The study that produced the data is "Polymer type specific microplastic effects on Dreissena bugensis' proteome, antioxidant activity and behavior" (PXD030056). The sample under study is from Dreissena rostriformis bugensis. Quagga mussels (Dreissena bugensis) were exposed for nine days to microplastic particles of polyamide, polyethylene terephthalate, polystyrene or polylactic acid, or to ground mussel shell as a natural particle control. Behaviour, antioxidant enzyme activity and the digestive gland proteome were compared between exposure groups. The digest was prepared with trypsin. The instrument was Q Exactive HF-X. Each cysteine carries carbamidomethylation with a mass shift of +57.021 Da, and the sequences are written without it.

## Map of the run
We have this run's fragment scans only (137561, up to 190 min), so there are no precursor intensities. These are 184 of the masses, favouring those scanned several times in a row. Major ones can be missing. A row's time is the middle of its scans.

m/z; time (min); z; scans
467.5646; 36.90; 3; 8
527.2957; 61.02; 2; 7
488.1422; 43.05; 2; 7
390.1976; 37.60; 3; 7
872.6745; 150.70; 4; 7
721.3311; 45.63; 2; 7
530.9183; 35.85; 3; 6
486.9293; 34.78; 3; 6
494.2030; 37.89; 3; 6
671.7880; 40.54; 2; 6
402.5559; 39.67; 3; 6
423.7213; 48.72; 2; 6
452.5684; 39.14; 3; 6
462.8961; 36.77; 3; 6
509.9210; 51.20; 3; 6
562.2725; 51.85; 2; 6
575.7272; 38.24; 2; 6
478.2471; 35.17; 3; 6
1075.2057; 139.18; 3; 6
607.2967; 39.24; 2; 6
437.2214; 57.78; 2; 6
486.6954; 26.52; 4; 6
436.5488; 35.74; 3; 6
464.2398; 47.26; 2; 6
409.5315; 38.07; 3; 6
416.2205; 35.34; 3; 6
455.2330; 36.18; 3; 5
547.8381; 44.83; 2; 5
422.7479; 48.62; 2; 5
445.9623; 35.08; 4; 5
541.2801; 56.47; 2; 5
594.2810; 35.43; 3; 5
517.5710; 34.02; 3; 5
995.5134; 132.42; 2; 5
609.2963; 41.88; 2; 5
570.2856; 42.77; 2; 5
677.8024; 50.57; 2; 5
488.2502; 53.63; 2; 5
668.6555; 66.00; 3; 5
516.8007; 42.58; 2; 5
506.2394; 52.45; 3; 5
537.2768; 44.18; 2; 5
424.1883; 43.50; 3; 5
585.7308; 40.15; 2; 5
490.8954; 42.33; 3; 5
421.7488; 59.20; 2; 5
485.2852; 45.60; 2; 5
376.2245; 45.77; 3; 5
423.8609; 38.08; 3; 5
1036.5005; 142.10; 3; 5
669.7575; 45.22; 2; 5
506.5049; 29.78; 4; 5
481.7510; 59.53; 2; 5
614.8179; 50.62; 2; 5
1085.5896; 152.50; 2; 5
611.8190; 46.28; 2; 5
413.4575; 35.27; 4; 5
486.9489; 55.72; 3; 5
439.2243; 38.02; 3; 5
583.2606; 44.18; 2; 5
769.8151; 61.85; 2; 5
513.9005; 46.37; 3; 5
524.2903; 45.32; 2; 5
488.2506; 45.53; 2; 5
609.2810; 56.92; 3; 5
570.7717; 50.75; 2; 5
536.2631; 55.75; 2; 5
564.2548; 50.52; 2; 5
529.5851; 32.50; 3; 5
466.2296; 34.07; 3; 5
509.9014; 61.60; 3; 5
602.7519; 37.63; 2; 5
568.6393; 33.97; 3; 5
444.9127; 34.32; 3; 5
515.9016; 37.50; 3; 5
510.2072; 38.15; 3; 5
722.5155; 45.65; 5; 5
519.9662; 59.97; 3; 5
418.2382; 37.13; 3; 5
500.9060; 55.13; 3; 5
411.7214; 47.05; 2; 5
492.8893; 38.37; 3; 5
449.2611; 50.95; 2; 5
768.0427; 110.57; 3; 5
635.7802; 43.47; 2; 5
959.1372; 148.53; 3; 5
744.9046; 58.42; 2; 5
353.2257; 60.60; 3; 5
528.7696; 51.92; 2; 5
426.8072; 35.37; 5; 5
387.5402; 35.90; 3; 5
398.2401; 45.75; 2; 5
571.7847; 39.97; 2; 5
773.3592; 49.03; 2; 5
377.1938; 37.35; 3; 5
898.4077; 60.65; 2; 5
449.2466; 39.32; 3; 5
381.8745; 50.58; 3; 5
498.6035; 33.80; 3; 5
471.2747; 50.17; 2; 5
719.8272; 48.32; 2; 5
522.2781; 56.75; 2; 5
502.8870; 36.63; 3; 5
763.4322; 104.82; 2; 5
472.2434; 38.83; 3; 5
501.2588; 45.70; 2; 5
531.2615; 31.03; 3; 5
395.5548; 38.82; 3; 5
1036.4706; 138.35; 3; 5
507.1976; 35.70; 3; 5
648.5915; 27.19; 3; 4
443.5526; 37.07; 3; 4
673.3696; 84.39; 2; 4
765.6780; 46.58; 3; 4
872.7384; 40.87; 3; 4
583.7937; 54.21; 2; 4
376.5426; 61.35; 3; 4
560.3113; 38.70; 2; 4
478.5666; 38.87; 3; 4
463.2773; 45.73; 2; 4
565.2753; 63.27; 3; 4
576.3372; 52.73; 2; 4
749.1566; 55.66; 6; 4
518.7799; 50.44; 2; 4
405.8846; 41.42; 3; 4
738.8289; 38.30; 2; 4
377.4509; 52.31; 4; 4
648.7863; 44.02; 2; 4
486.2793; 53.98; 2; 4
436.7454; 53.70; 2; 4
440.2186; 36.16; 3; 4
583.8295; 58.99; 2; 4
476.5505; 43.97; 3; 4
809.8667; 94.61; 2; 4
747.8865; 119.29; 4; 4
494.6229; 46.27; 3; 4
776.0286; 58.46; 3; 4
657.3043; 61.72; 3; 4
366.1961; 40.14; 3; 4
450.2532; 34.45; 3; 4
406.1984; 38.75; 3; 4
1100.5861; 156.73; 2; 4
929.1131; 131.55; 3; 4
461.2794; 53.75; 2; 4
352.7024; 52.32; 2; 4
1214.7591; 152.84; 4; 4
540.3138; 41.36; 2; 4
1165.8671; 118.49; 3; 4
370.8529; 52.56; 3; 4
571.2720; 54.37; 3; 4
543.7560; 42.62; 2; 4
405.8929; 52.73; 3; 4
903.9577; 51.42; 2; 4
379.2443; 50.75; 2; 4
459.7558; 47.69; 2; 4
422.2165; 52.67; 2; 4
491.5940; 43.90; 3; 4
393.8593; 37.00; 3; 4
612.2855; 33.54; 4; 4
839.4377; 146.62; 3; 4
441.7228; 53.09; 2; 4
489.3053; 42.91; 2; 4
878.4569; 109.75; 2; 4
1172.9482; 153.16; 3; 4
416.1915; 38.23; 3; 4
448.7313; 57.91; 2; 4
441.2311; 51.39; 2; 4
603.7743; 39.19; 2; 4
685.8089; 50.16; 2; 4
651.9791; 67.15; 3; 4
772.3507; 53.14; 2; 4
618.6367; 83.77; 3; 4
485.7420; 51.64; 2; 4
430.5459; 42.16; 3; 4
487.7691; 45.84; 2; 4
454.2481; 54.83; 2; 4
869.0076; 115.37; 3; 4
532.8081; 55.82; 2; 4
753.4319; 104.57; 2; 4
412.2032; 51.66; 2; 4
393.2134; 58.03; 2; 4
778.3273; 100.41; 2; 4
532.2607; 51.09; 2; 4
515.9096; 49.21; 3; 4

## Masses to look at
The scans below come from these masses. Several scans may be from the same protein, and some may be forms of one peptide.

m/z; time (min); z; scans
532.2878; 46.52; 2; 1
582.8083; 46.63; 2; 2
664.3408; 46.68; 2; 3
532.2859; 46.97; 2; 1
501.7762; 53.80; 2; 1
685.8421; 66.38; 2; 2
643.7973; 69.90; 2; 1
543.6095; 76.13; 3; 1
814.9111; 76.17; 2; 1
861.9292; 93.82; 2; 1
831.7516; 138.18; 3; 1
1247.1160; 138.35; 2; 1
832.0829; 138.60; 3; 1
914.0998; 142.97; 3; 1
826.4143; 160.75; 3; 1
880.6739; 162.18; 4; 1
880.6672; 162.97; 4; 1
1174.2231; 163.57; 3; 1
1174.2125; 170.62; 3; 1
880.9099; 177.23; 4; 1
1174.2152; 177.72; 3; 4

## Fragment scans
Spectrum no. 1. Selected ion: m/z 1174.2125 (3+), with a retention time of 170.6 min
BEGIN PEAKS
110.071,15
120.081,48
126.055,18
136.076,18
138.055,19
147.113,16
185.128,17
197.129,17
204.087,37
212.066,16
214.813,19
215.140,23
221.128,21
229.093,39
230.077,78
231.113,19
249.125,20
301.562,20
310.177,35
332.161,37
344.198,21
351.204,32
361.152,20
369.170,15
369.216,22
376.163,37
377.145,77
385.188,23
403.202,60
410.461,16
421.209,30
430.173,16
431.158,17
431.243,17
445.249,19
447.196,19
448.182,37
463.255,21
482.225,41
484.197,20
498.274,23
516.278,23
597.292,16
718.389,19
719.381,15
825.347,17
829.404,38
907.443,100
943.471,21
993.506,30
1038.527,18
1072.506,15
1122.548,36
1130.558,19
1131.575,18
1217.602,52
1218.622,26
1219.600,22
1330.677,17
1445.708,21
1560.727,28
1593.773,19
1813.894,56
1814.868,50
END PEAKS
Best match: NN[+0.9840]FALGYSADDFTLNANVNDLQEFQSSIFHK (0.30); or NNFALGYSADDFTLNANVN[+0.9840]DLQEFQSSIFHK (0.20); or N[+0.9840]NFALGYSADDFTLNANVNDLQEFQSSIFHK (0.15); or NNFALGYSADDFTLNAN[+0.9840]VNDLQEFQSSIFHK (0.05); or other (0.30)
The doubt is over which residue is modified.
From: Voltage-dependent anion-selective channel protein 2 (DPMN_181893, A0A9D4DEK2, Dreissena polymorpha), if the peptide is right
Ion assignments (top candidate): 110.071 (Imm-H), 120.081 (Imm-F), 136.076 (Imm-Y), 147.113 (y1), 212.066 (b2-H2O), 230.077 (b2), 377.145 (b3), 421.209 (LGYS internal), 430.173 (b4-H2O), 431.158 (b4-NH3), 431.243 (y3), 448.182 (b4), 718.389 (y6), 993.506 (y8), 1122.548 (y9)

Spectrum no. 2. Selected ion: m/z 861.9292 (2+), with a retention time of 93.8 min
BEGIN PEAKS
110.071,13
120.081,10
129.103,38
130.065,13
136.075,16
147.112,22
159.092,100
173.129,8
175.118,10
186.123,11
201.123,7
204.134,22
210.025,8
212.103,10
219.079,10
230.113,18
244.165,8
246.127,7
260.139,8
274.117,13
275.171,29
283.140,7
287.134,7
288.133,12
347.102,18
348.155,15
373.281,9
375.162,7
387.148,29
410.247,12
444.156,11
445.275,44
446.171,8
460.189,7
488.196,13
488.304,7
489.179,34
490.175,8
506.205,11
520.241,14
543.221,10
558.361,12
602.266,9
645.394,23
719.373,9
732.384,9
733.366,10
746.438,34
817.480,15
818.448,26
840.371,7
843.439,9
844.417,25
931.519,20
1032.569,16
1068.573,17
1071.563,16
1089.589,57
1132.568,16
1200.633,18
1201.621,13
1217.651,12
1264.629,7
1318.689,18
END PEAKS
Best match: MSWTQGTNATSLGLAGK (0.99)
From: Voltage-dependent anion-selective channel protein 2 (DPMN_181893, A0A9D4DEK2, Dreissena polymorpha)
Ion assignments: 129.103 (y1-H2O), 147.112 (y1), 159.092 (Imm-W), 173.129 (SL-CO internal), 186.123 (y2-H2O), 201.123 (SL internal), 204.134 (y2), 212.103 (TQ-H2O internal), 219.079 (b2), 230.113 (TQ internal), 260.139 (WT-CO internal), 274.117 (SW internal), 275.171 (y3), 287.134 (TQG internal), 288.133 (WT internal), 387.148 (b3-H2O), 445.275 (y5), 488.196 (b4-H2O), 506.205 (b4), 558.361 (y6), 645.394 (y7), 746.438 (y8), 817.480 (y9), 931.519 (y10), 1032.569 (y11), 1089.589 (y12), 1200.633 (y13-NH3), 1217.651 (y13), 1318.689 (y14)

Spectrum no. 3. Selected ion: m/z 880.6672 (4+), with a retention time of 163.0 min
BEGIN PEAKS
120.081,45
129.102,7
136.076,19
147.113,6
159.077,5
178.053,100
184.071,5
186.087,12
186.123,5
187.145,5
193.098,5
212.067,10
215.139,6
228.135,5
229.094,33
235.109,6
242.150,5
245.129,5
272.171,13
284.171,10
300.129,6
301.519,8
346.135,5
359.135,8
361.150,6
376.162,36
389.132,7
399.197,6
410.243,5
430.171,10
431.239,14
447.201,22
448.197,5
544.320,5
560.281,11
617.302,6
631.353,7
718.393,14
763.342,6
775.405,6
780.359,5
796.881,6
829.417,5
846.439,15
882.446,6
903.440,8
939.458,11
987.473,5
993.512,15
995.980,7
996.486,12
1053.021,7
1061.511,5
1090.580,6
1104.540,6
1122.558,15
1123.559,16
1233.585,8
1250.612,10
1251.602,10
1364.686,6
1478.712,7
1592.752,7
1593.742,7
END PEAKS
Best match: NNFALGYSADDFTLNANVNDLQEFQSSIFHK (0.99)
From: Voltage-dependent anion-selective channel protein 2 (DPMN_181893, A0A9D4DEK2, Dreissena polymorpha)
Ion assignments: 120.081 (Imm-F), 129.102 (y1-H2O), 136.076 (Imm-Y), 147.113 (y1), 159.077 (SA internal), 186.087 (NA internal), 187.145 (TL-CO internal), 212.067 (b2-NH3), 215.139 (TL internal), 228.135 (LN internal), 229.094 (b2), 242.150 (LQ internal), 284.171 (y2), 300.129 (NAN internal), 359.135 (b3-NH3), 376.162 (b3), 389.132 (SADD internal), 399.197 (NANV internal), 430.171 (b4-NH3), 431.239 (y3), 447.201 (b4), 544.320 (y4), 560.281 (b5), 617.302 (b6), 631.353 (y5), 718.393 (y6), 763.342 (b7-NH3), 780.359 (b7), 796.881 (y13^2), 829.417 (y7-NH3), 846.439 (y7), 903.440 (y15^2), 987.473 (y26^3), 993.512 (y8), 995.980 (y17^2), 996.486 (y17^2 M+1), 1104.540 (y9-H2O), 1122.558 (y9), 1123.559 (y9 M+1), 1233.585 (y10-NH3), 1250.612 (y10), 1478.712 (y12), 1592.752 (y13), 1593.742 (y13 M+1)

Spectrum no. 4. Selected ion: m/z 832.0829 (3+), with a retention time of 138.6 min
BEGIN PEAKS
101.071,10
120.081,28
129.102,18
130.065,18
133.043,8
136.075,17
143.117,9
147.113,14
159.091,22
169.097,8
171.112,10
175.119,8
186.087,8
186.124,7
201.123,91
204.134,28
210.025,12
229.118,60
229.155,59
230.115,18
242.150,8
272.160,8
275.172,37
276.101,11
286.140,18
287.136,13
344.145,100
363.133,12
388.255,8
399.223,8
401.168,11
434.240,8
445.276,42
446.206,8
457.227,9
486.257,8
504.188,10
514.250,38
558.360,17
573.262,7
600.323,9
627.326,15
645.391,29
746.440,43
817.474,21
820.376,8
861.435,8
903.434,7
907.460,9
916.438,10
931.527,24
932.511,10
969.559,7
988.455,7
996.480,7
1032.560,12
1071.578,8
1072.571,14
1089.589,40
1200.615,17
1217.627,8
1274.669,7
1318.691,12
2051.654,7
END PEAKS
Best match: DLDLGIQM[+15.9949]SWTQGTNATSLGLAGK at M+1 (0.90); or DLDLGIQMSW[+15.9949]TQGTNATSLGLAGK at M+1 (0.10)
The doubt is over which residue is modified.
From: Voltage-dependent anion-selective channel protein 2 (DPMN_181893, A0A9D4DEK2, Dreissena polymorpha)
Ion assignments (top candidate): 101.071 (Imm-Q), 129.102 (y1-H2O), 143.117 (LG-CO internal), 147.113 (y1), 159.091 (Imm-W), 171.112 (LG internal), 186.087 (QG internal), 186.124 (y2-H2O), 201.123 (a2), 204.134 (y2), 229.118 (b2), 230.115 (TQ internal), 242.150 (IQ internal), 275.172 (y3), 276.101 (QM[+15.9949] internal), 286.140 (DLG internal), 287.136 (TQG internal), 344.145 (b3), 363.133 (QM[+15.9949]S internal), 388.255 (y4), 399.223 (LDLG internal), 445.276 (y5), 446.206 (GIQM[+15.9949] internal), 457.227 (b4), 486.257 (a5), 514.250 (b5), 558.360 (y6), 600.323 (y13-H2O^2), 645.391 (y7), 746.440 (y8), 817.474 (y9), 931.527 (y10), 1032.560 (y11), 1071.578 (y12-H2O), 1072.571 (y12-NH3), 1089.589 (y12), 1200.615 (y13-NH3), 1318.691 (y14)

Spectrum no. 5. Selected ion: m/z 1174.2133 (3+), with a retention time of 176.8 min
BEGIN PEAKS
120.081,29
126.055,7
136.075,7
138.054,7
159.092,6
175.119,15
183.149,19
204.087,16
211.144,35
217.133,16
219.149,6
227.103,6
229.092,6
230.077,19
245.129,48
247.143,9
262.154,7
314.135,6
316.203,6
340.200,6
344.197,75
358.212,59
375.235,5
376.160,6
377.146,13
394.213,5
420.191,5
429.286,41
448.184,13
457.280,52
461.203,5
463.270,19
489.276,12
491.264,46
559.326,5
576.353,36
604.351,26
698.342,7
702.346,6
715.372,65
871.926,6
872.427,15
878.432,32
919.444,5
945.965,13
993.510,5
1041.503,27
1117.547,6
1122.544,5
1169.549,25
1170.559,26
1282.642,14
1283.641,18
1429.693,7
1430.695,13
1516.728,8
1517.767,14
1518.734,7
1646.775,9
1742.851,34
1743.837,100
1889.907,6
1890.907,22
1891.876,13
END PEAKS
Best match: NN[+0.9840]FALGYSADDFTLNANVNDLQEFQSSIFHK (0.30); or N[+0.9840]NFALGYSADDFTLNANVNDLQEFQSSIFHK (0.25); or other (0.45)
The doubt is over which residue is modified.
From: Voltage-dependent anion-selective channel protein 2 (DPMN_181893, A0A9D4DEK2, Dreissena polymorpha), if the peptide is right
Ion assignments (top candidate): 120.081 (Imm-F), 136.075 (Imm-Y), 230.077 (b2), 377.146 (b3), 420.191 (a4), 448.184 (b4), 993.510 (y8), 1122.544 (y9)

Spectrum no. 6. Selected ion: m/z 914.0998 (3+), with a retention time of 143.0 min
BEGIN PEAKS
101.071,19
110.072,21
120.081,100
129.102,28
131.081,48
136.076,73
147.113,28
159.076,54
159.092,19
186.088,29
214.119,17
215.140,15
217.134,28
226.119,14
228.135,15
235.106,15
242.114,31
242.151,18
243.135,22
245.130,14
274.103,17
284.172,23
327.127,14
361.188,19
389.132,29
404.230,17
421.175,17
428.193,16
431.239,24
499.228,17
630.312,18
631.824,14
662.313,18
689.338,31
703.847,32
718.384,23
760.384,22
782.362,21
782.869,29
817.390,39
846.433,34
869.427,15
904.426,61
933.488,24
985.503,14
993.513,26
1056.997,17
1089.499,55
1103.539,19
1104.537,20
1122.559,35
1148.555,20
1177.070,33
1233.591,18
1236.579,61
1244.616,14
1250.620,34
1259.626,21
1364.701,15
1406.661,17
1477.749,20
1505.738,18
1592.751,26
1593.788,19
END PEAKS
Relative to scan 3, the neutral mass is about 779.36 Da lighter. Recurring here: scan 3's y2, y3, y6, y7, y8, y9, y10 and y13.
Best match: SADDFTLNANVNDLQEFQSSIFHK (0.99)
From: Voltage-dependent anion-selective channel protein 2 (DPMN_181893, A0A9D4DEK2, Dreissena polymorpha)
Ion assignments: 101.071 (Imm-Q), 110.072 (Imm-H), 120.081 (Imm-F), 129.102 (y1-H2O), 131.081 (a2), 147.113 (y1), 159.076 (b2), 274.103 (b3), 284.172 (y2), 389.132 (b4), 431.239 (y3), 718.384 (y6), 846.433 (y7), 993.513 (y8), 1104.537 (y9-H2O), 1122.559 (y9), 1233.591 (y10-NH3), 1250.620 (y10), 1592.751 (y13)

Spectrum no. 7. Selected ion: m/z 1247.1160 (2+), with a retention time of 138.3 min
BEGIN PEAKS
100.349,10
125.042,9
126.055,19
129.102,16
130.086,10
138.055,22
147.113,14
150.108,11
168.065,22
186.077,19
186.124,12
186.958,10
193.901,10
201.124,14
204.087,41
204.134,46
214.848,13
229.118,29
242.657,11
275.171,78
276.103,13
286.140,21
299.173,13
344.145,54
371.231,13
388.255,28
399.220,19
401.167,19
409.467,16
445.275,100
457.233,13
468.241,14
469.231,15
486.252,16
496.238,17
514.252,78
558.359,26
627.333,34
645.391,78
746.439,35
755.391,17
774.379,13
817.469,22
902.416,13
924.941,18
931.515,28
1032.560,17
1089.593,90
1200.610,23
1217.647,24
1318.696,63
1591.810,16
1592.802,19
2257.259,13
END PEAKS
Against scan 2, this peptide measures about 770.37 Da heavier. Shared peaks include that scan's y7, y8, y9, y10, y11, y12, y13 and y14.
Best match: DLDLGIQM[+15.9949]SWTQGTNATSLGLAGK (0.99)
From: Voltage-dependent anion-selective channel protein 2 (DPMN_181893, A0A9D4DEK2, Dreissena polymorpha)
Ion assignments: 129.102 (y1-H2O), 130.086 (y1-NH3), 147.113 (y1), 186.124 (y2-H2O), 201.124 (a2), 204.134 (y2), 229.118 (b2), 275.171 (y3), 276.103 (QM[+15.9949] internal), 286.140 (DLG internal), 299.173 (GIQ internal), 344.145 (b3), 371.231 (y4-NH3), 388.255 (y4), 399.220 (LDLG internal), 445.275 (y5), 457.233 (b4), 486.252 (a5), 496.238 (b5-H2O), 514.252 (b5), 558.359 (y6), 627.333 (b6), 645.391 (y7), 746.439 (y8), 755.391 (b7), 817.469 (y9), 902.416 (b8), 924.941 (y18-H2O^2), 931.515 (y10), 1032.560 (y11), 1089.593 (y12), 1200.610 (y13-NH3), 1217.647 (y13), 1318.696 (y14), 1591.810 (y16), 1592.802 (y16 M+1)

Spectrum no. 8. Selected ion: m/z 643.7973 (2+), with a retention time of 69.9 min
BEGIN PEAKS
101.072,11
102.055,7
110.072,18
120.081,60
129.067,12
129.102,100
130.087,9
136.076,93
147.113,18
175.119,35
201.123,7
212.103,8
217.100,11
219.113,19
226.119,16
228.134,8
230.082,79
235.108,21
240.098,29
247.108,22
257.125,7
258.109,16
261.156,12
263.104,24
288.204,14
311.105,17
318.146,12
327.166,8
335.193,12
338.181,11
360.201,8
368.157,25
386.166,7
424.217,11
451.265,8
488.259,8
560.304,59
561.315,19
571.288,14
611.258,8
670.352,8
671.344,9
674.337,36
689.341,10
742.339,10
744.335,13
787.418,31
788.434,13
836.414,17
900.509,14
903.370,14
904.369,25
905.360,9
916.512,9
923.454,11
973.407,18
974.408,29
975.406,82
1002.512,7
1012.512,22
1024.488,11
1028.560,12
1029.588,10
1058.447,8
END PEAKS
Best match: FDTSFEPQTSK (0.99)
From: Voltage-dependent anion-selective channel protein 2 (DPMN_181893, A0A9D4DEK2, Dreissena polymorpha)
Ion assignments: 101.072 (Imm-Q), 102.055 (Imm-E), 120.081 (Imm-F), 129.102 (y1-H2O), 130.087 (y1-NH3), 147.113 (y1), 235.108 (a2), 263.104 (b2), 335.193 (y3), 560.304 (y5), 671.344 (y6-H2O), 689.341 (y6), 836.414 (y7), 923.454 (y8), 1024.488 (y9)

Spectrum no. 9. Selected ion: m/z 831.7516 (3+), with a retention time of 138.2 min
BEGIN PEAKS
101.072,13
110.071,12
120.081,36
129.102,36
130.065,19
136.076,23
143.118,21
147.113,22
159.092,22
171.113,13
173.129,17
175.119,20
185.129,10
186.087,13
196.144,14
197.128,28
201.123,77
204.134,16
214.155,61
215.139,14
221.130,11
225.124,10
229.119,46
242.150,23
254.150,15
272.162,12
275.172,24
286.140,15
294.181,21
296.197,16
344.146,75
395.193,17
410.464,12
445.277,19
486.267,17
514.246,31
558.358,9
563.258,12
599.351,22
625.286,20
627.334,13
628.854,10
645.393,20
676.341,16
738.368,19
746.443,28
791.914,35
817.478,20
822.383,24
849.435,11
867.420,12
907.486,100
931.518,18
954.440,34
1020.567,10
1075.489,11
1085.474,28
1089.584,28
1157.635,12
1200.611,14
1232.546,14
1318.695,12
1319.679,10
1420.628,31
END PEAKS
The same neutral mass as scan 7, at another charge and at about the same time. Recurring here: that scan's y5, y6, y7, y8, y9, y10, y12 and y14.
Best match: DLDLGIQM[+15.9949]SWTQGTNATSLGLAGK (0.99)
From: Voltage-dependent anion-selective channel protein 2 (DPMN_181893, A0A9D4DEK2, Dreissena polymorpha)
Ion assignments: 101.072 (Imm-Q), 129.102 (y1-H2O), 147.113 (y1), 159.092 (Imm-W), 201.123 (a2), 204.134 (y2), 229.119 (b2), 242.150 (GLA internal), 275.172 (y3), 286.140 (DLG internal), 344.146 (b3), 445.277 (y5), 514.246 (b5), 558.358 (y6), 627.334 (b6), 645.393 (y7), 738.368 (b7-NH3), 746.443 (y8), 817.478 (y9), 931.518 (y10), 1089.584 (y12), 1200.611 (y13-NH3), 1318.695 (y14)

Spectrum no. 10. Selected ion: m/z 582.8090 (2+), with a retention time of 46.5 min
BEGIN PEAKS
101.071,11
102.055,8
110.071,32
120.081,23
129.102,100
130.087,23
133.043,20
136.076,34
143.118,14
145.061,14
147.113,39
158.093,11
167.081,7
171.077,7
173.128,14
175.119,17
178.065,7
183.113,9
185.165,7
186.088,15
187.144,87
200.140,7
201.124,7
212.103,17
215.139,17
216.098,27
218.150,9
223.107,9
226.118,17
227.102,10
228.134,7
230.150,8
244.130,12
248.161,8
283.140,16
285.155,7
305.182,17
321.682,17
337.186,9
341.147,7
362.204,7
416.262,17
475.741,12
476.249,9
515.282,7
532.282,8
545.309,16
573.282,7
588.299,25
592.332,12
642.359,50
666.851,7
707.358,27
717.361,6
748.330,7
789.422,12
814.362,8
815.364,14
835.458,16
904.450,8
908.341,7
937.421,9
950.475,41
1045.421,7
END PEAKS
Best match: TLDKDSSISAK (0.99)
From: Voltage-dependent anion-selective channel protein 2 (DPMN_181893, A0A9D4DEK2, Dreissena polymorpha)
Ion assignments: 129.102 (y1-H2O), 130.087 (y1-NH3), 147.113 (y1), 187.144 (a2), 200.140 (y2-H2O), 201.124 (y2-NH3), 215.139 (b2), 218.150 (y2), 305.182 (y3), 475.741 (y9^2), 532.282 (y10^2), 573.282 (b5), 592.332 (y6), 707.358 (y7), 835.458 (y8), 950.475 (y9)

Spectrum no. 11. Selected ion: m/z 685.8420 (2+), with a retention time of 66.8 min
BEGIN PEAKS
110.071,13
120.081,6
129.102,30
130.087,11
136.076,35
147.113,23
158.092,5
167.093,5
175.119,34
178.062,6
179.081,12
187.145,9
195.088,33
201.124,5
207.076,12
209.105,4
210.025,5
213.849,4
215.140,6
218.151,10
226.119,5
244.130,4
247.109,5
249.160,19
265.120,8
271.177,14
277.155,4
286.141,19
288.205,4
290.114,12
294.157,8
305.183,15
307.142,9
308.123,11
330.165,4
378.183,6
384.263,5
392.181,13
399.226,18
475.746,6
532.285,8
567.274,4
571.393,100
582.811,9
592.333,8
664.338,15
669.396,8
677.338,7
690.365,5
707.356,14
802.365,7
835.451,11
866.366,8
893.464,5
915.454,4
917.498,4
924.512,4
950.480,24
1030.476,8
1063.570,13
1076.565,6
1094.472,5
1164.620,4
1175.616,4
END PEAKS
Relative to scan 10, this peptide measures about 206.07 Da heavier. Shared peaks include scan 10's y2, y3, y6, y7, y8, y9, y9^2 and y10^2.
Best match: [+43.0058]-YTLDKDSSISAK (0.90)
From: Voltage-dependent anion-selective channel protein 2 (DPMN_181893, A0A9D4DEK2, Dreissena polymorpha)
Ion assignments: 129.102 (y1-H2O), 130.087 (y1-NH3), 136.076 (Imm-Y), 147.113 (y1), 179.081 (a1), 201.124 (y2-NH3), 207.076 (b1), 218.151 (y2), 290.114 (b2-H2O), 305.183 (y3), 308.123 (b2), 330.165 (TLD internal), 475.746 (y9^2), 532.285 (y10^2), 582.811 (y11^2), 592.333 (y6), 664.338 (b5), 677.338 (precursor-NH3^2), 707.356 (y7), 835.451 (y8), 950.480 (y9), 1063.570 (y10), 1164.620 (y11)

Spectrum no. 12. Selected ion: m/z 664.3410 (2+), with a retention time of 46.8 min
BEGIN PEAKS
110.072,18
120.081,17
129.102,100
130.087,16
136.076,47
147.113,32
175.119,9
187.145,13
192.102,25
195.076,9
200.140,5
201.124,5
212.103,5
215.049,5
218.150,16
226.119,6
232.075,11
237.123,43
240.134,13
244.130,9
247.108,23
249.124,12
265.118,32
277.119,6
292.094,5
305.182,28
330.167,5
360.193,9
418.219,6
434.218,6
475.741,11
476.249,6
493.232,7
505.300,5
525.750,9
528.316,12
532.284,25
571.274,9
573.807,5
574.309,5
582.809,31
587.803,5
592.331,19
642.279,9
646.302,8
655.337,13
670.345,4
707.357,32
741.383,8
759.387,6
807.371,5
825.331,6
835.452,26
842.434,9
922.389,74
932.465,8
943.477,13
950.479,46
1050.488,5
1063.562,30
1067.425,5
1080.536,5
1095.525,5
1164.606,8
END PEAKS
Against scan 11, the neutral mass is about 43.00 Da lighter. Recurring here: scan 11's y7, y8, y9, y9^2, y10, y10^2, y11 and y11^2. Moved by the same mass: scan 11's b2 to 265.118.
Best match: YTLDKDSSISAK (0.99)
From: Voltage-dependent anion-selective channel protein 2 (DPMN_181893, A0A9D4DEK2, Dreissena polymorpha)
Ion assignments: 129.102 (y1-H2O), 130.087 (y1-NH3), 136.076 (Imm-Y), 147.113 (y1), 200.140 (y2-H2O), 201.124 (y2-NH3), 218.150 (y2), 237.123 (a2), 244.130 (DK internal), 247.108 (b2-H2O), 265.118 (b2), 305.182 (y3), 330.167 (TLD internal), 360.193 (b3-H2O), 475.741 (y9^2), 493.232 (b4), 505.300 (y5), 532.284 (y10^2), 573.807 (y11-H2O^2), 574.309 (y11-H2O^2 M+1), 582.809 (y11^2), 592.331 (y6), 655.337 (precursor-H2O^2), 707.357 (y7), 835.452 (y8), 932.465 (y9-H2O), 950.479 (y9), 1063.562 (y10), 1164.606 (y11)
Probable second peptide in the scan: NPNNCFYHTTAVHCVR (3+), giving 175.119 (y1), 212.103 (b2), 434.218 (y3), 571.274 (y4), 670.345 (y5), 741.383 (y6), 842.434 (y7), 943.477 (y8), 1080.536 (y9)

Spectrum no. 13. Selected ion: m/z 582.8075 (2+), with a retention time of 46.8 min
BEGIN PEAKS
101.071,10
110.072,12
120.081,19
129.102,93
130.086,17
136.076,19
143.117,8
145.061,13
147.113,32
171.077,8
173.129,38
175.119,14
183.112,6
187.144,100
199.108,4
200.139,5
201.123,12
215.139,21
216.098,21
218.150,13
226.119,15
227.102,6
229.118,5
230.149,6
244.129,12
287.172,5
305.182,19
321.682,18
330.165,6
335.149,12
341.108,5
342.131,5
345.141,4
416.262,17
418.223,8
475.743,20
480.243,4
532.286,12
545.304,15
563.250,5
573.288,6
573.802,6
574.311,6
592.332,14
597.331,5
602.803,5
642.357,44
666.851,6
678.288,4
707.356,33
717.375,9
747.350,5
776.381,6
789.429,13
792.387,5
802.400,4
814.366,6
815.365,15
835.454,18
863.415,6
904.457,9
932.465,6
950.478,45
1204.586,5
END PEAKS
Same precursor as scan 10 and at about the same time. Recurring here: scan 10's y2, y3, y6, y7, y8, y9, y9^2 and y10^2.
Best match: TLDKDSSISAK (0.99)
From: Voltage-dependent anion-selective channel protein 2 (DPMN_181893, A0A9D4DEK2, Dreissena polymorpha)
Ion assignments: 129.102 (y1-H2O), 130.086 (y1-NH3), 147.113 (y1), 187.144 (a2), 200.139 (y2-H2O), 201.123 (y2-NH3), 215.139 (b2), 218.150 (y2), 229.118 (LD internal), 244.129 (DK internal), 287.172 (y3-H2O), 305.182 (y3), 330.165 (b3), 475.743 (y9^2), 532.286 (y10^2), 573.288 (b5), 573.802 (precursor-H2O^2), 592.332 (y6), 707.356 (y7), 747.350 (b7), 835.454 (y8), 932.465 (y9-H2O), 950.478 (y9)

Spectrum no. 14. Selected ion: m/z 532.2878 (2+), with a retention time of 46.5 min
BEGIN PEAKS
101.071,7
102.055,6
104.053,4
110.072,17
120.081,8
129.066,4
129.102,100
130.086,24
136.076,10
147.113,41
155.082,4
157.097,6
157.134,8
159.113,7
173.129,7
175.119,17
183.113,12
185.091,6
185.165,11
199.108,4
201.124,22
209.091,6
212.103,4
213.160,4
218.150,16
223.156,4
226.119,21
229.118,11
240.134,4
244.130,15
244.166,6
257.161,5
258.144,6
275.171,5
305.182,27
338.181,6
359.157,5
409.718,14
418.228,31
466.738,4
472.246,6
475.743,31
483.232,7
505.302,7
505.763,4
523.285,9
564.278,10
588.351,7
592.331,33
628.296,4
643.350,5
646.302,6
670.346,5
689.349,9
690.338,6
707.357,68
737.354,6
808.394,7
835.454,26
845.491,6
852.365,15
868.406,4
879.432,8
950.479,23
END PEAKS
Against scan 13, the neutral mass is about 101.04 Da lighter. Recurring here: that scan's y1, y2, y3, y6, y7, y8, y9 and y9^2. Shifted by that mass: scan 13's b5 to 472.246 (b4 here), b7 to 646.302 (b6 here).
Best match: LDKDSSISAK (0.99)
From: Voltage-dependent anion-selective channel protein 2 (DPMN_181893, A0A9D4DEK2, Dreissena polymorpha)
Ion assignments: 129.102 (y1-H2O), 130.086 (y1-NH3), 147.113 (y1), 201.124 (a2), 218.150 (y2), 229.118 (b2), 244.130 (DK internal), 305.182 (y3), 359.157 (DKD internal), 409.718 (y8-NH3^2), 418.228 (y8^2), 466.738 (y9-H2O^2), 472.246 (b4), 475.743 (y9^2), 505.302 (y5), 523.285 (precursor-H2O^2), 592.331 (y6), 628.296 (b6-H2O), 646.302 (b6), 689.349 (y7-H2O), 690.338 (y7-NH3), 707.357 (y7), 835.454 (y8), 950.479 (y9)

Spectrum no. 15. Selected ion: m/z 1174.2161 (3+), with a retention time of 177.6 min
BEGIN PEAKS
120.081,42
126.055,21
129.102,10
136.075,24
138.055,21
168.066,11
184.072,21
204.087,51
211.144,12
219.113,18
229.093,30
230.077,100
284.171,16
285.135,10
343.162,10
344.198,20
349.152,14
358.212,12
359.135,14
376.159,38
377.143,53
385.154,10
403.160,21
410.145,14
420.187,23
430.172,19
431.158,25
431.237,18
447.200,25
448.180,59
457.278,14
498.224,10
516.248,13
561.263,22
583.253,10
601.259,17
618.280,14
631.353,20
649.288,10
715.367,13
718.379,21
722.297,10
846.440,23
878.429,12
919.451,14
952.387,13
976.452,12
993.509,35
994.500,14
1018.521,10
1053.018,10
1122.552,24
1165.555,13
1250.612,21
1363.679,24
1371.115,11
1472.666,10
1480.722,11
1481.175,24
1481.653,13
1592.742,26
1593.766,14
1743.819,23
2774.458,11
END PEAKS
Relative to scan 3, this peptide measures about 0.99 Da heavier. The peaks in common include scan 3's y3, y5, y6, y7, y8, y9, y10 and y13. Shifted by that mass: scan 3's b2 to 230.077, b3 to 377.143, b4 to 448.180, b5 to 561.263, b6 to 618.280.
Best match: NN[+0.9840]FALGYSADDFTLNANVNDLQEFQSSIFHK (0.65); or N[+0.9840]NFALGYSADDFTLNANVNDLQEFQSSIFHK (0.20); or other (0.15)
The doubt is over which residue is modified.
From: Voltage-dependent anion-selective channel protein 2 (DPMN_181893, A0A9D4DEK2, Dreissena polymorpha)
Ion assignments (top candidate): 120.081 (Imm-F), 129.102 (y1-H2O), 136.075 (Imm-Y), 219.113 (FA internal), 230.077 (b2), 284.171 (y2), 285.135 (FH internal), 343.162 (NDL internal), 349.152 (a3), 359.135 (b3-H2O), 377.143 (b3), 420.187 (a4), 430.172 (b4-H2O), 431.158 (b4-NH3), 431.237 (y3), 448.180 (b4), 561.263 (b5), 601.259 (b6-NH3), 618.280 (b6), 631.353 (y5), 718.379 (y6), 846.440 (y7), 993.509 (y8), 1122.552 (y9), 1250.612 (y10), 1363.679 (y11), 1592.742 (y13)

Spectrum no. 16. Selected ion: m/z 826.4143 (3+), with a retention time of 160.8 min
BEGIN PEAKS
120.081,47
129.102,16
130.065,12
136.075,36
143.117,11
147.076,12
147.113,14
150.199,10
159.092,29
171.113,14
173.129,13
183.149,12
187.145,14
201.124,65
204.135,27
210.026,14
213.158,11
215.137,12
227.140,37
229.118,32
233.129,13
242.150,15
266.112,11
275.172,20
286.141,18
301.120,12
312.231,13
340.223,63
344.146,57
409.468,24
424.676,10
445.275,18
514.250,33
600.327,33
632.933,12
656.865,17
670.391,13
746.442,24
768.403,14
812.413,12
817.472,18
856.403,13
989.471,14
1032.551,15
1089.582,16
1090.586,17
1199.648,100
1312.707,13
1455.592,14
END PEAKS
Relative to scan 7, this peptide measures about 16.00 Da lighter. The peaks in common include scan 7's y1, y2, y3, y5, y8, y9, y11 and y12.
Best match: DLDLGIQMSWTQGTNATSLGLAGK (0.90)
From: Voltage-dependent anion-selective channel protein 2 (DPMN_181893, A0A9D4DEK2, Dreissena polymorpha)
Ion assignments: 129.102 (y1-H2O), 143.117 (LG-CO internal), 147.113 (y1), 159.092 (Imm-W), 171.113 (LG internal), 201.124 (a2), 204.135 (y2), 229.118 (b2), 242.150 (IQ internal), 275.172 (y3), 286.141 (DLG internal), 344.146 (b3), 445.275 (y5), 514.250 (b5), 600.327 (y13-H2O^2), 746.442 (y8), 817.472 (y9), 1032.551 (y11), 1089.582 (y12), 1090.586 (y12 M+1), 1199.648 (y13-H2O)

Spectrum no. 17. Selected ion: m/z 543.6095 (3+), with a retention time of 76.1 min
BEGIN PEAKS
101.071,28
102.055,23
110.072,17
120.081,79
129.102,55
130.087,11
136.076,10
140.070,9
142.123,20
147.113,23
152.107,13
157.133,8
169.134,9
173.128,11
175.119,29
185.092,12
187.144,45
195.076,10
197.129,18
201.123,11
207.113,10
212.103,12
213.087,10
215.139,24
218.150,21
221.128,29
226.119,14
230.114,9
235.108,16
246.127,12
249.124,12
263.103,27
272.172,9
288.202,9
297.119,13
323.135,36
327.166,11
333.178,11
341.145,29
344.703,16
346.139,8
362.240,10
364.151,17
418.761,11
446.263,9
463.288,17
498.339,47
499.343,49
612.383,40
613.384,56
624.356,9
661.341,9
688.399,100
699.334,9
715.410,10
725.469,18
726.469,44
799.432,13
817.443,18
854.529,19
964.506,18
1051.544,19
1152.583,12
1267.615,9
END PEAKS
Best match: LTFDTSFEPQTSKK (0.99)
From: Voltage-dependent anion-selective channel protein 2 (DPMN_181893, A0A9D4DEK2, Dreissena polymorpha)
Ion assignments: 101.071 (Imm-Q), 102.055 (Imm-E), 120.081 (Imm-F), 129.102 (y1-H2O), 130.087 (y1-NH3), 147.113 (y1), 187.144 (a2), 197.129 (b2-H2O), 215.139 (b2), 327.166 (PQT internal), 344.703 (y6^2), 346.139 (TFD-H2O internal), 362.240 (y3), 364.151 (TFD internal), 446.263 (y4-NH3), 463.288 (y4), 688.399 (y6), 699.334 (y12-NH3^2), 799.432 (y7-H2O), 817.443 (y7), 964.506 (y8), 1051.544 (y9), 1152.583 (y10), 1267.615 (y11)

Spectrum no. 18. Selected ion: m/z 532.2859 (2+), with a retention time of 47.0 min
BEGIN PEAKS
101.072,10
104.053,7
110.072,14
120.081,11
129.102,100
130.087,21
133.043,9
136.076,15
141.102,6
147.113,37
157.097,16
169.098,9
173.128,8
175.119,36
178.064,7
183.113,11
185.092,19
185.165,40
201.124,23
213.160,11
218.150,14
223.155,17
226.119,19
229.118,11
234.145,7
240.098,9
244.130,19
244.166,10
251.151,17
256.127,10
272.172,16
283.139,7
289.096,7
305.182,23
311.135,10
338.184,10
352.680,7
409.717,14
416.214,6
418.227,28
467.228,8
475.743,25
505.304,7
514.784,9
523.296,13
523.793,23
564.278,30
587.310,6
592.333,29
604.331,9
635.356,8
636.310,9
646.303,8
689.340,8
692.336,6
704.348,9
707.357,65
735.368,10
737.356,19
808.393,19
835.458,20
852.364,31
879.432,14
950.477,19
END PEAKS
Same precursor as scan 14 and at about the same time. Shared peaks include scan 14's y3, y5, y6, y7, y8, y8^2, y9 and y9^2.
Best match: LDKDSSISAK (0.99)
From: Voltage-dependent anion-selective channel protein 2 (DPMN_181893, A0A9D4DEK2, Dreissena polymorpha)
Ion assignments: 129.102 (y1-H2O), 130.087 (y1-NH3), 147.113 (y1), 201.124 (a2), 218.150 (y2), 229.118 (b2), 305.182 (y3), 409.717 (y8-NH3^2), 418.227 (y8^2), 467.228 (y9-NH3^2), 475.743 (y9^2), 505.304 (y5), 592.333 (y6), 646.303 (b6), 689.340 (y7-H2O), 707.357 (y7), 835.458 (y8), 950.477 (y9)

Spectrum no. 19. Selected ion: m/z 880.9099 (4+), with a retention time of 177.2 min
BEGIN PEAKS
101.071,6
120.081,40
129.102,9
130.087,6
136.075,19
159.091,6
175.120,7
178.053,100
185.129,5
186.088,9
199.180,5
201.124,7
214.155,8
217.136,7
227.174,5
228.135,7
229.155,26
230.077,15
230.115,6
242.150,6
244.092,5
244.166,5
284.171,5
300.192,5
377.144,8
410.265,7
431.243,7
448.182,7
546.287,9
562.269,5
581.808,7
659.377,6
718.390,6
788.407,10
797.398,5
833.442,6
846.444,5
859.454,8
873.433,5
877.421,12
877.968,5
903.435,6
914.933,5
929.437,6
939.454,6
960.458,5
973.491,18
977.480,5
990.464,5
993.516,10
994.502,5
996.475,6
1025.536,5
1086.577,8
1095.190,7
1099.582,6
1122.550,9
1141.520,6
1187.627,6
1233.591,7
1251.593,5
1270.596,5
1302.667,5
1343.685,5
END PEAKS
Best match: N[+0.9840]NFALGYSADDFTLNANVNDLQEFQSSIFHK (0.50); or NN[+0.9840]FALGYSADDFTLNANVNDLQEFQSSIFHK (0.40)
The doubt is over which residue is modified.
From: Voltage-dependent anion-selective channel protein 2 (DPMN_181893, A0A9D4DEK2, Dreissena polymorpha)
Ion assignments (top candidate): 101.071 (Imm-Q), 120.081 (Imm-F), 129.102 (y1-H2O), 130.087 (y1-NH3), 136.075 (Imm-Y), 230.077 (b2), 242.150 (ALG internal), 284.171 (y2), 377.144 (b3), 431.243 (y3), 448.182 (b4), 718.390 (y6), 846.444 (y7), 903.435 (y15^2), 993.516 (y8), 1122.550 (y9), 1233.591 (y10-NH3)

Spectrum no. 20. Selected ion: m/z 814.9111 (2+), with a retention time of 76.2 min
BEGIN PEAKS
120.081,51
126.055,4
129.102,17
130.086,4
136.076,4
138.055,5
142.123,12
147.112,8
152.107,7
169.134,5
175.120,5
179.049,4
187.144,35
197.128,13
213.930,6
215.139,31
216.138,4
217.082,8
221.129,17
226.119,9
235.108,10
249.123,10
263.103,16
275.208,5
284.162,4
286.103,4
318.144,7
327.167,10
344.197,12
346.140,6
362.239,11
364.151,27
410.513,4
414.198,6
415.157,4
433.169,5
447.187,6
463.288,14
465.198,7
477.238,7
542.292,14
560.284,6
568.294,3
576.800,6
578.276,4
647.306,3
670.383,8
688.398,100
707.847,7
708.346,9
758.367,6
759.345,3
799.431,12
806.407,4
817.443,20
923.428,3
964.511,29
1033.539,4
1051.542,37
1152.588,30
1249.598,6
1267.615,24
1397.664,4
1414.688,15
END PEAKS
The same neutral mass as scan 17, at another charge and at about the same time. Shared peaks include that scan's y3, y4, y6, y7, y8, y9, y10 and y11.
Best match: LTFDTSFEPQTSKK (0.99)
From: Voltage-dependent anion-selective channel protein 2 (DPMN_181893, A0A9D4DEK2, Dreissena polymorpha)
Ion assignments: 120.081 (Imm-F), 129.102 (y1-H2O), 130.086 (y1-NH3), 147.112 (y1), 187.144 (a2), 197.128 (b2-H2O), 215.139 (b2), 217.082 (DT internal), 221.129 (TF-CO internal), 226.119 (PQ internal), 235.108 (SF internal), 249.123 (TF internal), 263.103 (FD internal), 275.208 (y2), 327.167 (PQT internal), 344.197 (b3-H2O), 346.140 (TFD-H2O internal), 362.239 (y3), 364.151 (TFD internal), 414.198 (PQTS internal), 463.288 (y4), 465.198 (TFDT internal), 477.238 (b4), 542.292 (PQTSK internal), 576.800 (y10^2), 578.276 (b5), 647.306 (b6-H2O), 670.383 (y6-H2O), 688.398 (y6), 707.847 (y12^2), 708.346 (y12^2 M+1), 758.367 (y13^2), 799.431 (y7-H2O), 806.407 (precursor-NH3^2), 817.443 (y7), 964.511 (y8), 1033.539 (y9-H2O), 1051.542 (y9), 1152.588 (y10), 1267.615 (y11), 1397.664 (y12-NH3), 1414.688 (y12)

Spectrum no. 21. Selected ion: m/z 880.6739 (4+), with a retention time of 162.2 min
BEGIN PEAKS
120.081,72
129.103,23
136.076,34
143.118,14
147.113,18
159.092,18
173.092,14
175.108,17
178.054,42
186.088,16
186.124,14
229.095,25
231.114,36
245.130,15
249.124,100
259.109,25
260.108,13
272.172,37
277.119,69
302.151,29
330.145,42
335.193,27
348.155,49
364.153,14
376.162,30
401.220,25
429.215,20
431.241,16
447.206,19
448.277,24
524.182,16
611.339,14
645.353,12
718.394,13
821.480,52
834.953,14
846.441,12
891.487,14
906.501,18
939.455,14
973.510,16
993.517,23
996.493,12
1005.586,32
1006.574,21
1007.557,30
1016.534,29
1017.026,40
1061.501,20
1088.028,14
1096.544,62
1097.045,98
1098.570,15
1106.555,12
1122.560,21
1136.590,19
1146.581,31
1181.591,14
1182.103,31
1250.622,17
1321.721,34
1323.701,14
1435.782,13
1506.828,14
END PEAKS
The same precursor as scan 3. The peaks in common include that scan's b4, y1, y3, y6, y7, y8, y9 and y10.
Best match: NNFALGYSADDFTLNANVNDLQEFQSSIFHK (0.90)
From: Voltage-dependent anion-selective channel protein 2 (DPMN_181893, A0A9D4DEK2, Dreissena polymorpha)
Ion assignments: 120.081 (Imm-F), 129.103 (y1-H2O), 136.076 (Imm-Y), 147.113 (y1), 229.095 (b2), 376.162 (b3), 431.241 (y3), 447.206 (b4), 718.394 (y6), 846.441 (y7), 993.517 (y8), 1122.560 (y9), 1250.622 (y10)

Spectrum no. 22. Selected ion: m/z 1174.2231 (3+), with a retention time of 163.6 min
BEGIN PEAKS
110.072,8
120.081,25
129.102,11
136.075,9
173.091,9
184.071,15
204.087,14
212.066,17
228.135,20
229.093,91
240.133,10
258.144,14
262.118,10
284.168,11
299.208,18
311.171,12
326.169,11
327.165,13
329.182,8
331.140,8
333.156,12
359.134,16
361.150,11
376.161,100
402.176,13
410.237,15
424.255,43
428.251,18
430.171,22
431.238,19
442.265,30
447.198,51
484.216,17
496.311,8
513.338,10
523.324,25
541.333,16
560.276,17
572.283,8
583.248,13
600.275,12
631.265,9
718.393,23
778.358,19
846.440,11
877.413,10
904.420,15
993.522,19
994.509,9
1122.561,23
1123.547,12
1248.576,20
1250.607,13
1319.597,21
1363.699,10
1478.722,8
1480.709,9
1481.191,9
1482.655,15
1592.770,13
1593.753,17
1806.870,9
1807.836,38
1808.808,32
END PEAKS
Best match: NNFALGYSADDFTLNANVNDLQEFQSSIFHK at M+1 (0.50); or NNFALGYSADDFTLNANVN[+0.9840]DLQEFQSSIFHK (0.20); or NNFALGYSADDFTLNAN[+0.9840]VNDLQEFQSSIFHK (0.15); or other (0.15)
From: Voltage-dependent anion-selective channel protein 2 (DPMN_181893, A0A9D4DEK2, Dreissena polymorpha)
Ion assignments (top candidate): 110.072 (Imm-H), 120.081 (Imm-F), 129.102 (y1-H2O), 136.075 (Imm-Y), 212.066 (b2-NH3), 228.135 (LN internal), 229.093 (b2), 262.118 (NF internal), 284.168 (y2), 311.171 (TLN-H2O internal), 329.182 (TLN internal), 333.156 (NFA internal), 359.134 (b3-NH3), 376.161 (b3), 430.171 (b4-NH3), 431.238 (y3), 447.198 (b4), 560.276 (b5), 600.275 (b6-NH3), 718.393 (y6), 846.440 (y7), 993.522 (y8), 1122.561 (y9), 1250.607 (y10), 1363.699 (y11), 1478.722 (y12), 1480.709 (y26^2), 1592.770 (y13)

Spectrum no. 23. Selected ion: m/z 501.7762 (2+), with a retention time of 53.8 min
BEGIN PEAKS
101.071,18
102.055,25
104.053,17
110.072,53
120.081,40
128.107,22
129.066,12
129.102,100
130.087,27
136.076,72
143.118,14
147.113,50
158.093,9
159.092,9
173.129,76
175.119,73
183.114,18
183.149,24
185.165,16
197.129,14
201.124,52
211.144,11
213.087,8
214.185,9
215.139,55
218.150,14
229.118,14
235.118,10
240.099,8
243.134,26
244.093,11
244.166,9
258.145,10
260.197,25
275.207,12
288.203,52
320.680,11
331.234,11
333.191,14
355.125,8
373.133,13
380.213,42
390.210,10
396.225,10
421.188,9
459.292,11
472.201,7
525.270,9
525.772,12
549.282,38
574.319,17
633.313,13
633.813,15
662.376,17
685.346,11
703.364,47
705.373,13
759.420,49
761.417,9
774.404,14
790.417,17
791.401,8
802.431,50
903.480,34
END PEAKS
Best match: VTVEDQLAK (0.99)
From: Voltage-dependent anion-selective channel protein 2 (DPMN_181893, A0A9D4DEK2, Dreissena polymorpha)
Ion assignments: 101.071 (Imm-Q), 102.055 (Imm-E), 129.102 (y1-H2O), 130.087 (y1-NH3), 147.113 (y1), 173.129 (a2), 183.114 (b2-H2O), 201.124 (b2), 218.150 (y2), 331.234 (y3), 355.125 (EDQ-H2O internal), 373.133 (EDQ internal), 459.292 (y4), 472.201 (VEDQ internal), 574.319 (y5), 685.346 (y6-H2O), 703.364 (y6), 802.431 (y7), 903.480 (y8)

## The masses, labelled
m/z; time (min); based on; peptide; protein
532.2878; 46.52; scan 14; LDKDSSISAK; Voltage-dependent anion-selective channel protein 2 (A0A9D4DEK2)
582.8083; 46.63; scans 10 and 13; TLDKDSSISAK; Voltage-dependent anion-selective channel protein 2 (A0A9D4DEK2)
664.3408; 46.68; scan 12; YTLDKDSSISAK; Voltage-dependent anion-selective channel protein 2 (A0A9D4DEK2)
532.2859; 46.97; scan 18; LDKDSSISAK; Voltage-dependent anion-selective channel protein 2 (A0A9D4DEK2)
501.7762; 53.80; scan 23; VTVEDQLAK; Voltage-dependent anion-selective channel protein 2 (A0A9D4DEK2)
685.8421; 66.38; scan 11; [+43.0058]-YTLDKDSSISAK; Voltage-dependent anion-selective channel protein 2 (A0A9D4DEK2)
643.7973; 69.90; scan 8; FDTSFEPQTSK; Voltage-dependent anion-selective channel protein 2 (A0A9D4DEK2)
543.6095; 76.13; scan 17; LTFDTSFEPQTSKK; Voltage-dependent anion-selective channel protein 2 (A0A9D4DEK2)
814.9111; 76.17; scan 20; LTFDTSFEPQTSKK; Voltage-dependent anion-selective channel protein 2 (A0A9D4DEK2)
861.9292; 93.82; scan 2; MSWTQGTNATSLGLAGK; Voltage-dependent anion-selective channel protein 2 (A0A9D4DEK2)
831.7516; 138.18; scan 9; DLDLGIQM[+15.9949]SWTQGTNATSLGLAGK; Voltage-dependent anion-selective channel protein 2 (A0A9D4DEK2)
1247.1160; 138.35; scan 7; DLDLGIQM[+15.9949]SWTQGTNATSLGLAGK; Voltage-dependent anion-selective channel protein 2 (A0A9D4DEK2)
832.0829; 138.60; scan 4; DLDLGIQM[+15.9949]SWTQGTNATSLGLAGK at M+1 (site uncertain); Voltage-dependent anion-selective channel protein 2 (A0A9D4DEK2)
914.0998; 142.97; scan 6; SADDFTLNANVNDLQEFQSSIFHK; Voltage-dependent anion-selective channel protein 2 (A0A9D4DEK2)
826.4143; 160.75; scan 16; DLDLGIQMSWTQGTNATSLGLAGK; Voltage-dependent anion-selective channel protein 2 (A0A9D4DEK2)
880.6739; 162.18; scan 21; NNFALGYSADDFTLNANVNDLQEFQSSIFHK; Voltage-dependent anion-selective channel protein 2 (A0A9D4DEK2)
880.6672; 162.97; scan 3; NNFALGYSADDFTLNANVNDLQEFQSSIFHK; Voltage-dependent anion-selective channel protein 2 (A0A9D4DEK2)
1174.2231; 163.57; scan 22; NNFALGYSADDFTLNANVNDLQEFQSSIFHK at M+1 (modification uncertain); Voltage-dependent anion-selective channel protein 2 (A0A9D4DEK2)
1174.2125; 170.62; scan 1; NN[+0.9840]FALGYSADDFTLNANVNDLQEFQSSIFHK (only a guess); Voltage-dependent anion-selective channel protein 2 (A0A9D4DEK2), if the peptide is right
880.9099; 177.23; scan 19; N[+0.9840]NFALGYSADDFTLNANVNDLQEFQSSIFHK (site uncertain); Voltage-dependent anion-selective channel protein 2 (A0A9D4DEK2)
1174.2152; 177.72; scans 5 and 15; NN[+0.9840]FALGYSADDFTLNANVNDLQEFQSSIFHK (site uncertain); Voltage-dependent anion-selective channel protein 2 (A0A9D4DEK2)

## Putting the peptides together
- Scans 2, 3, 4, 6, 7, 8, 9, 10, 11, 12, 13, 14, 15, 16, 17, 18, 19, 20, 21, 22 and 23: 10 peptides of Voltage-dependent anion-selective channel protein 2 (DPMN_181893, A0A9D4DEK2, Dreissena polymorpha). These scans cover residues 84-92, 96-109, 166-196 and 200-235 of its 280 residues. Scans 1 and 5 may belong here too.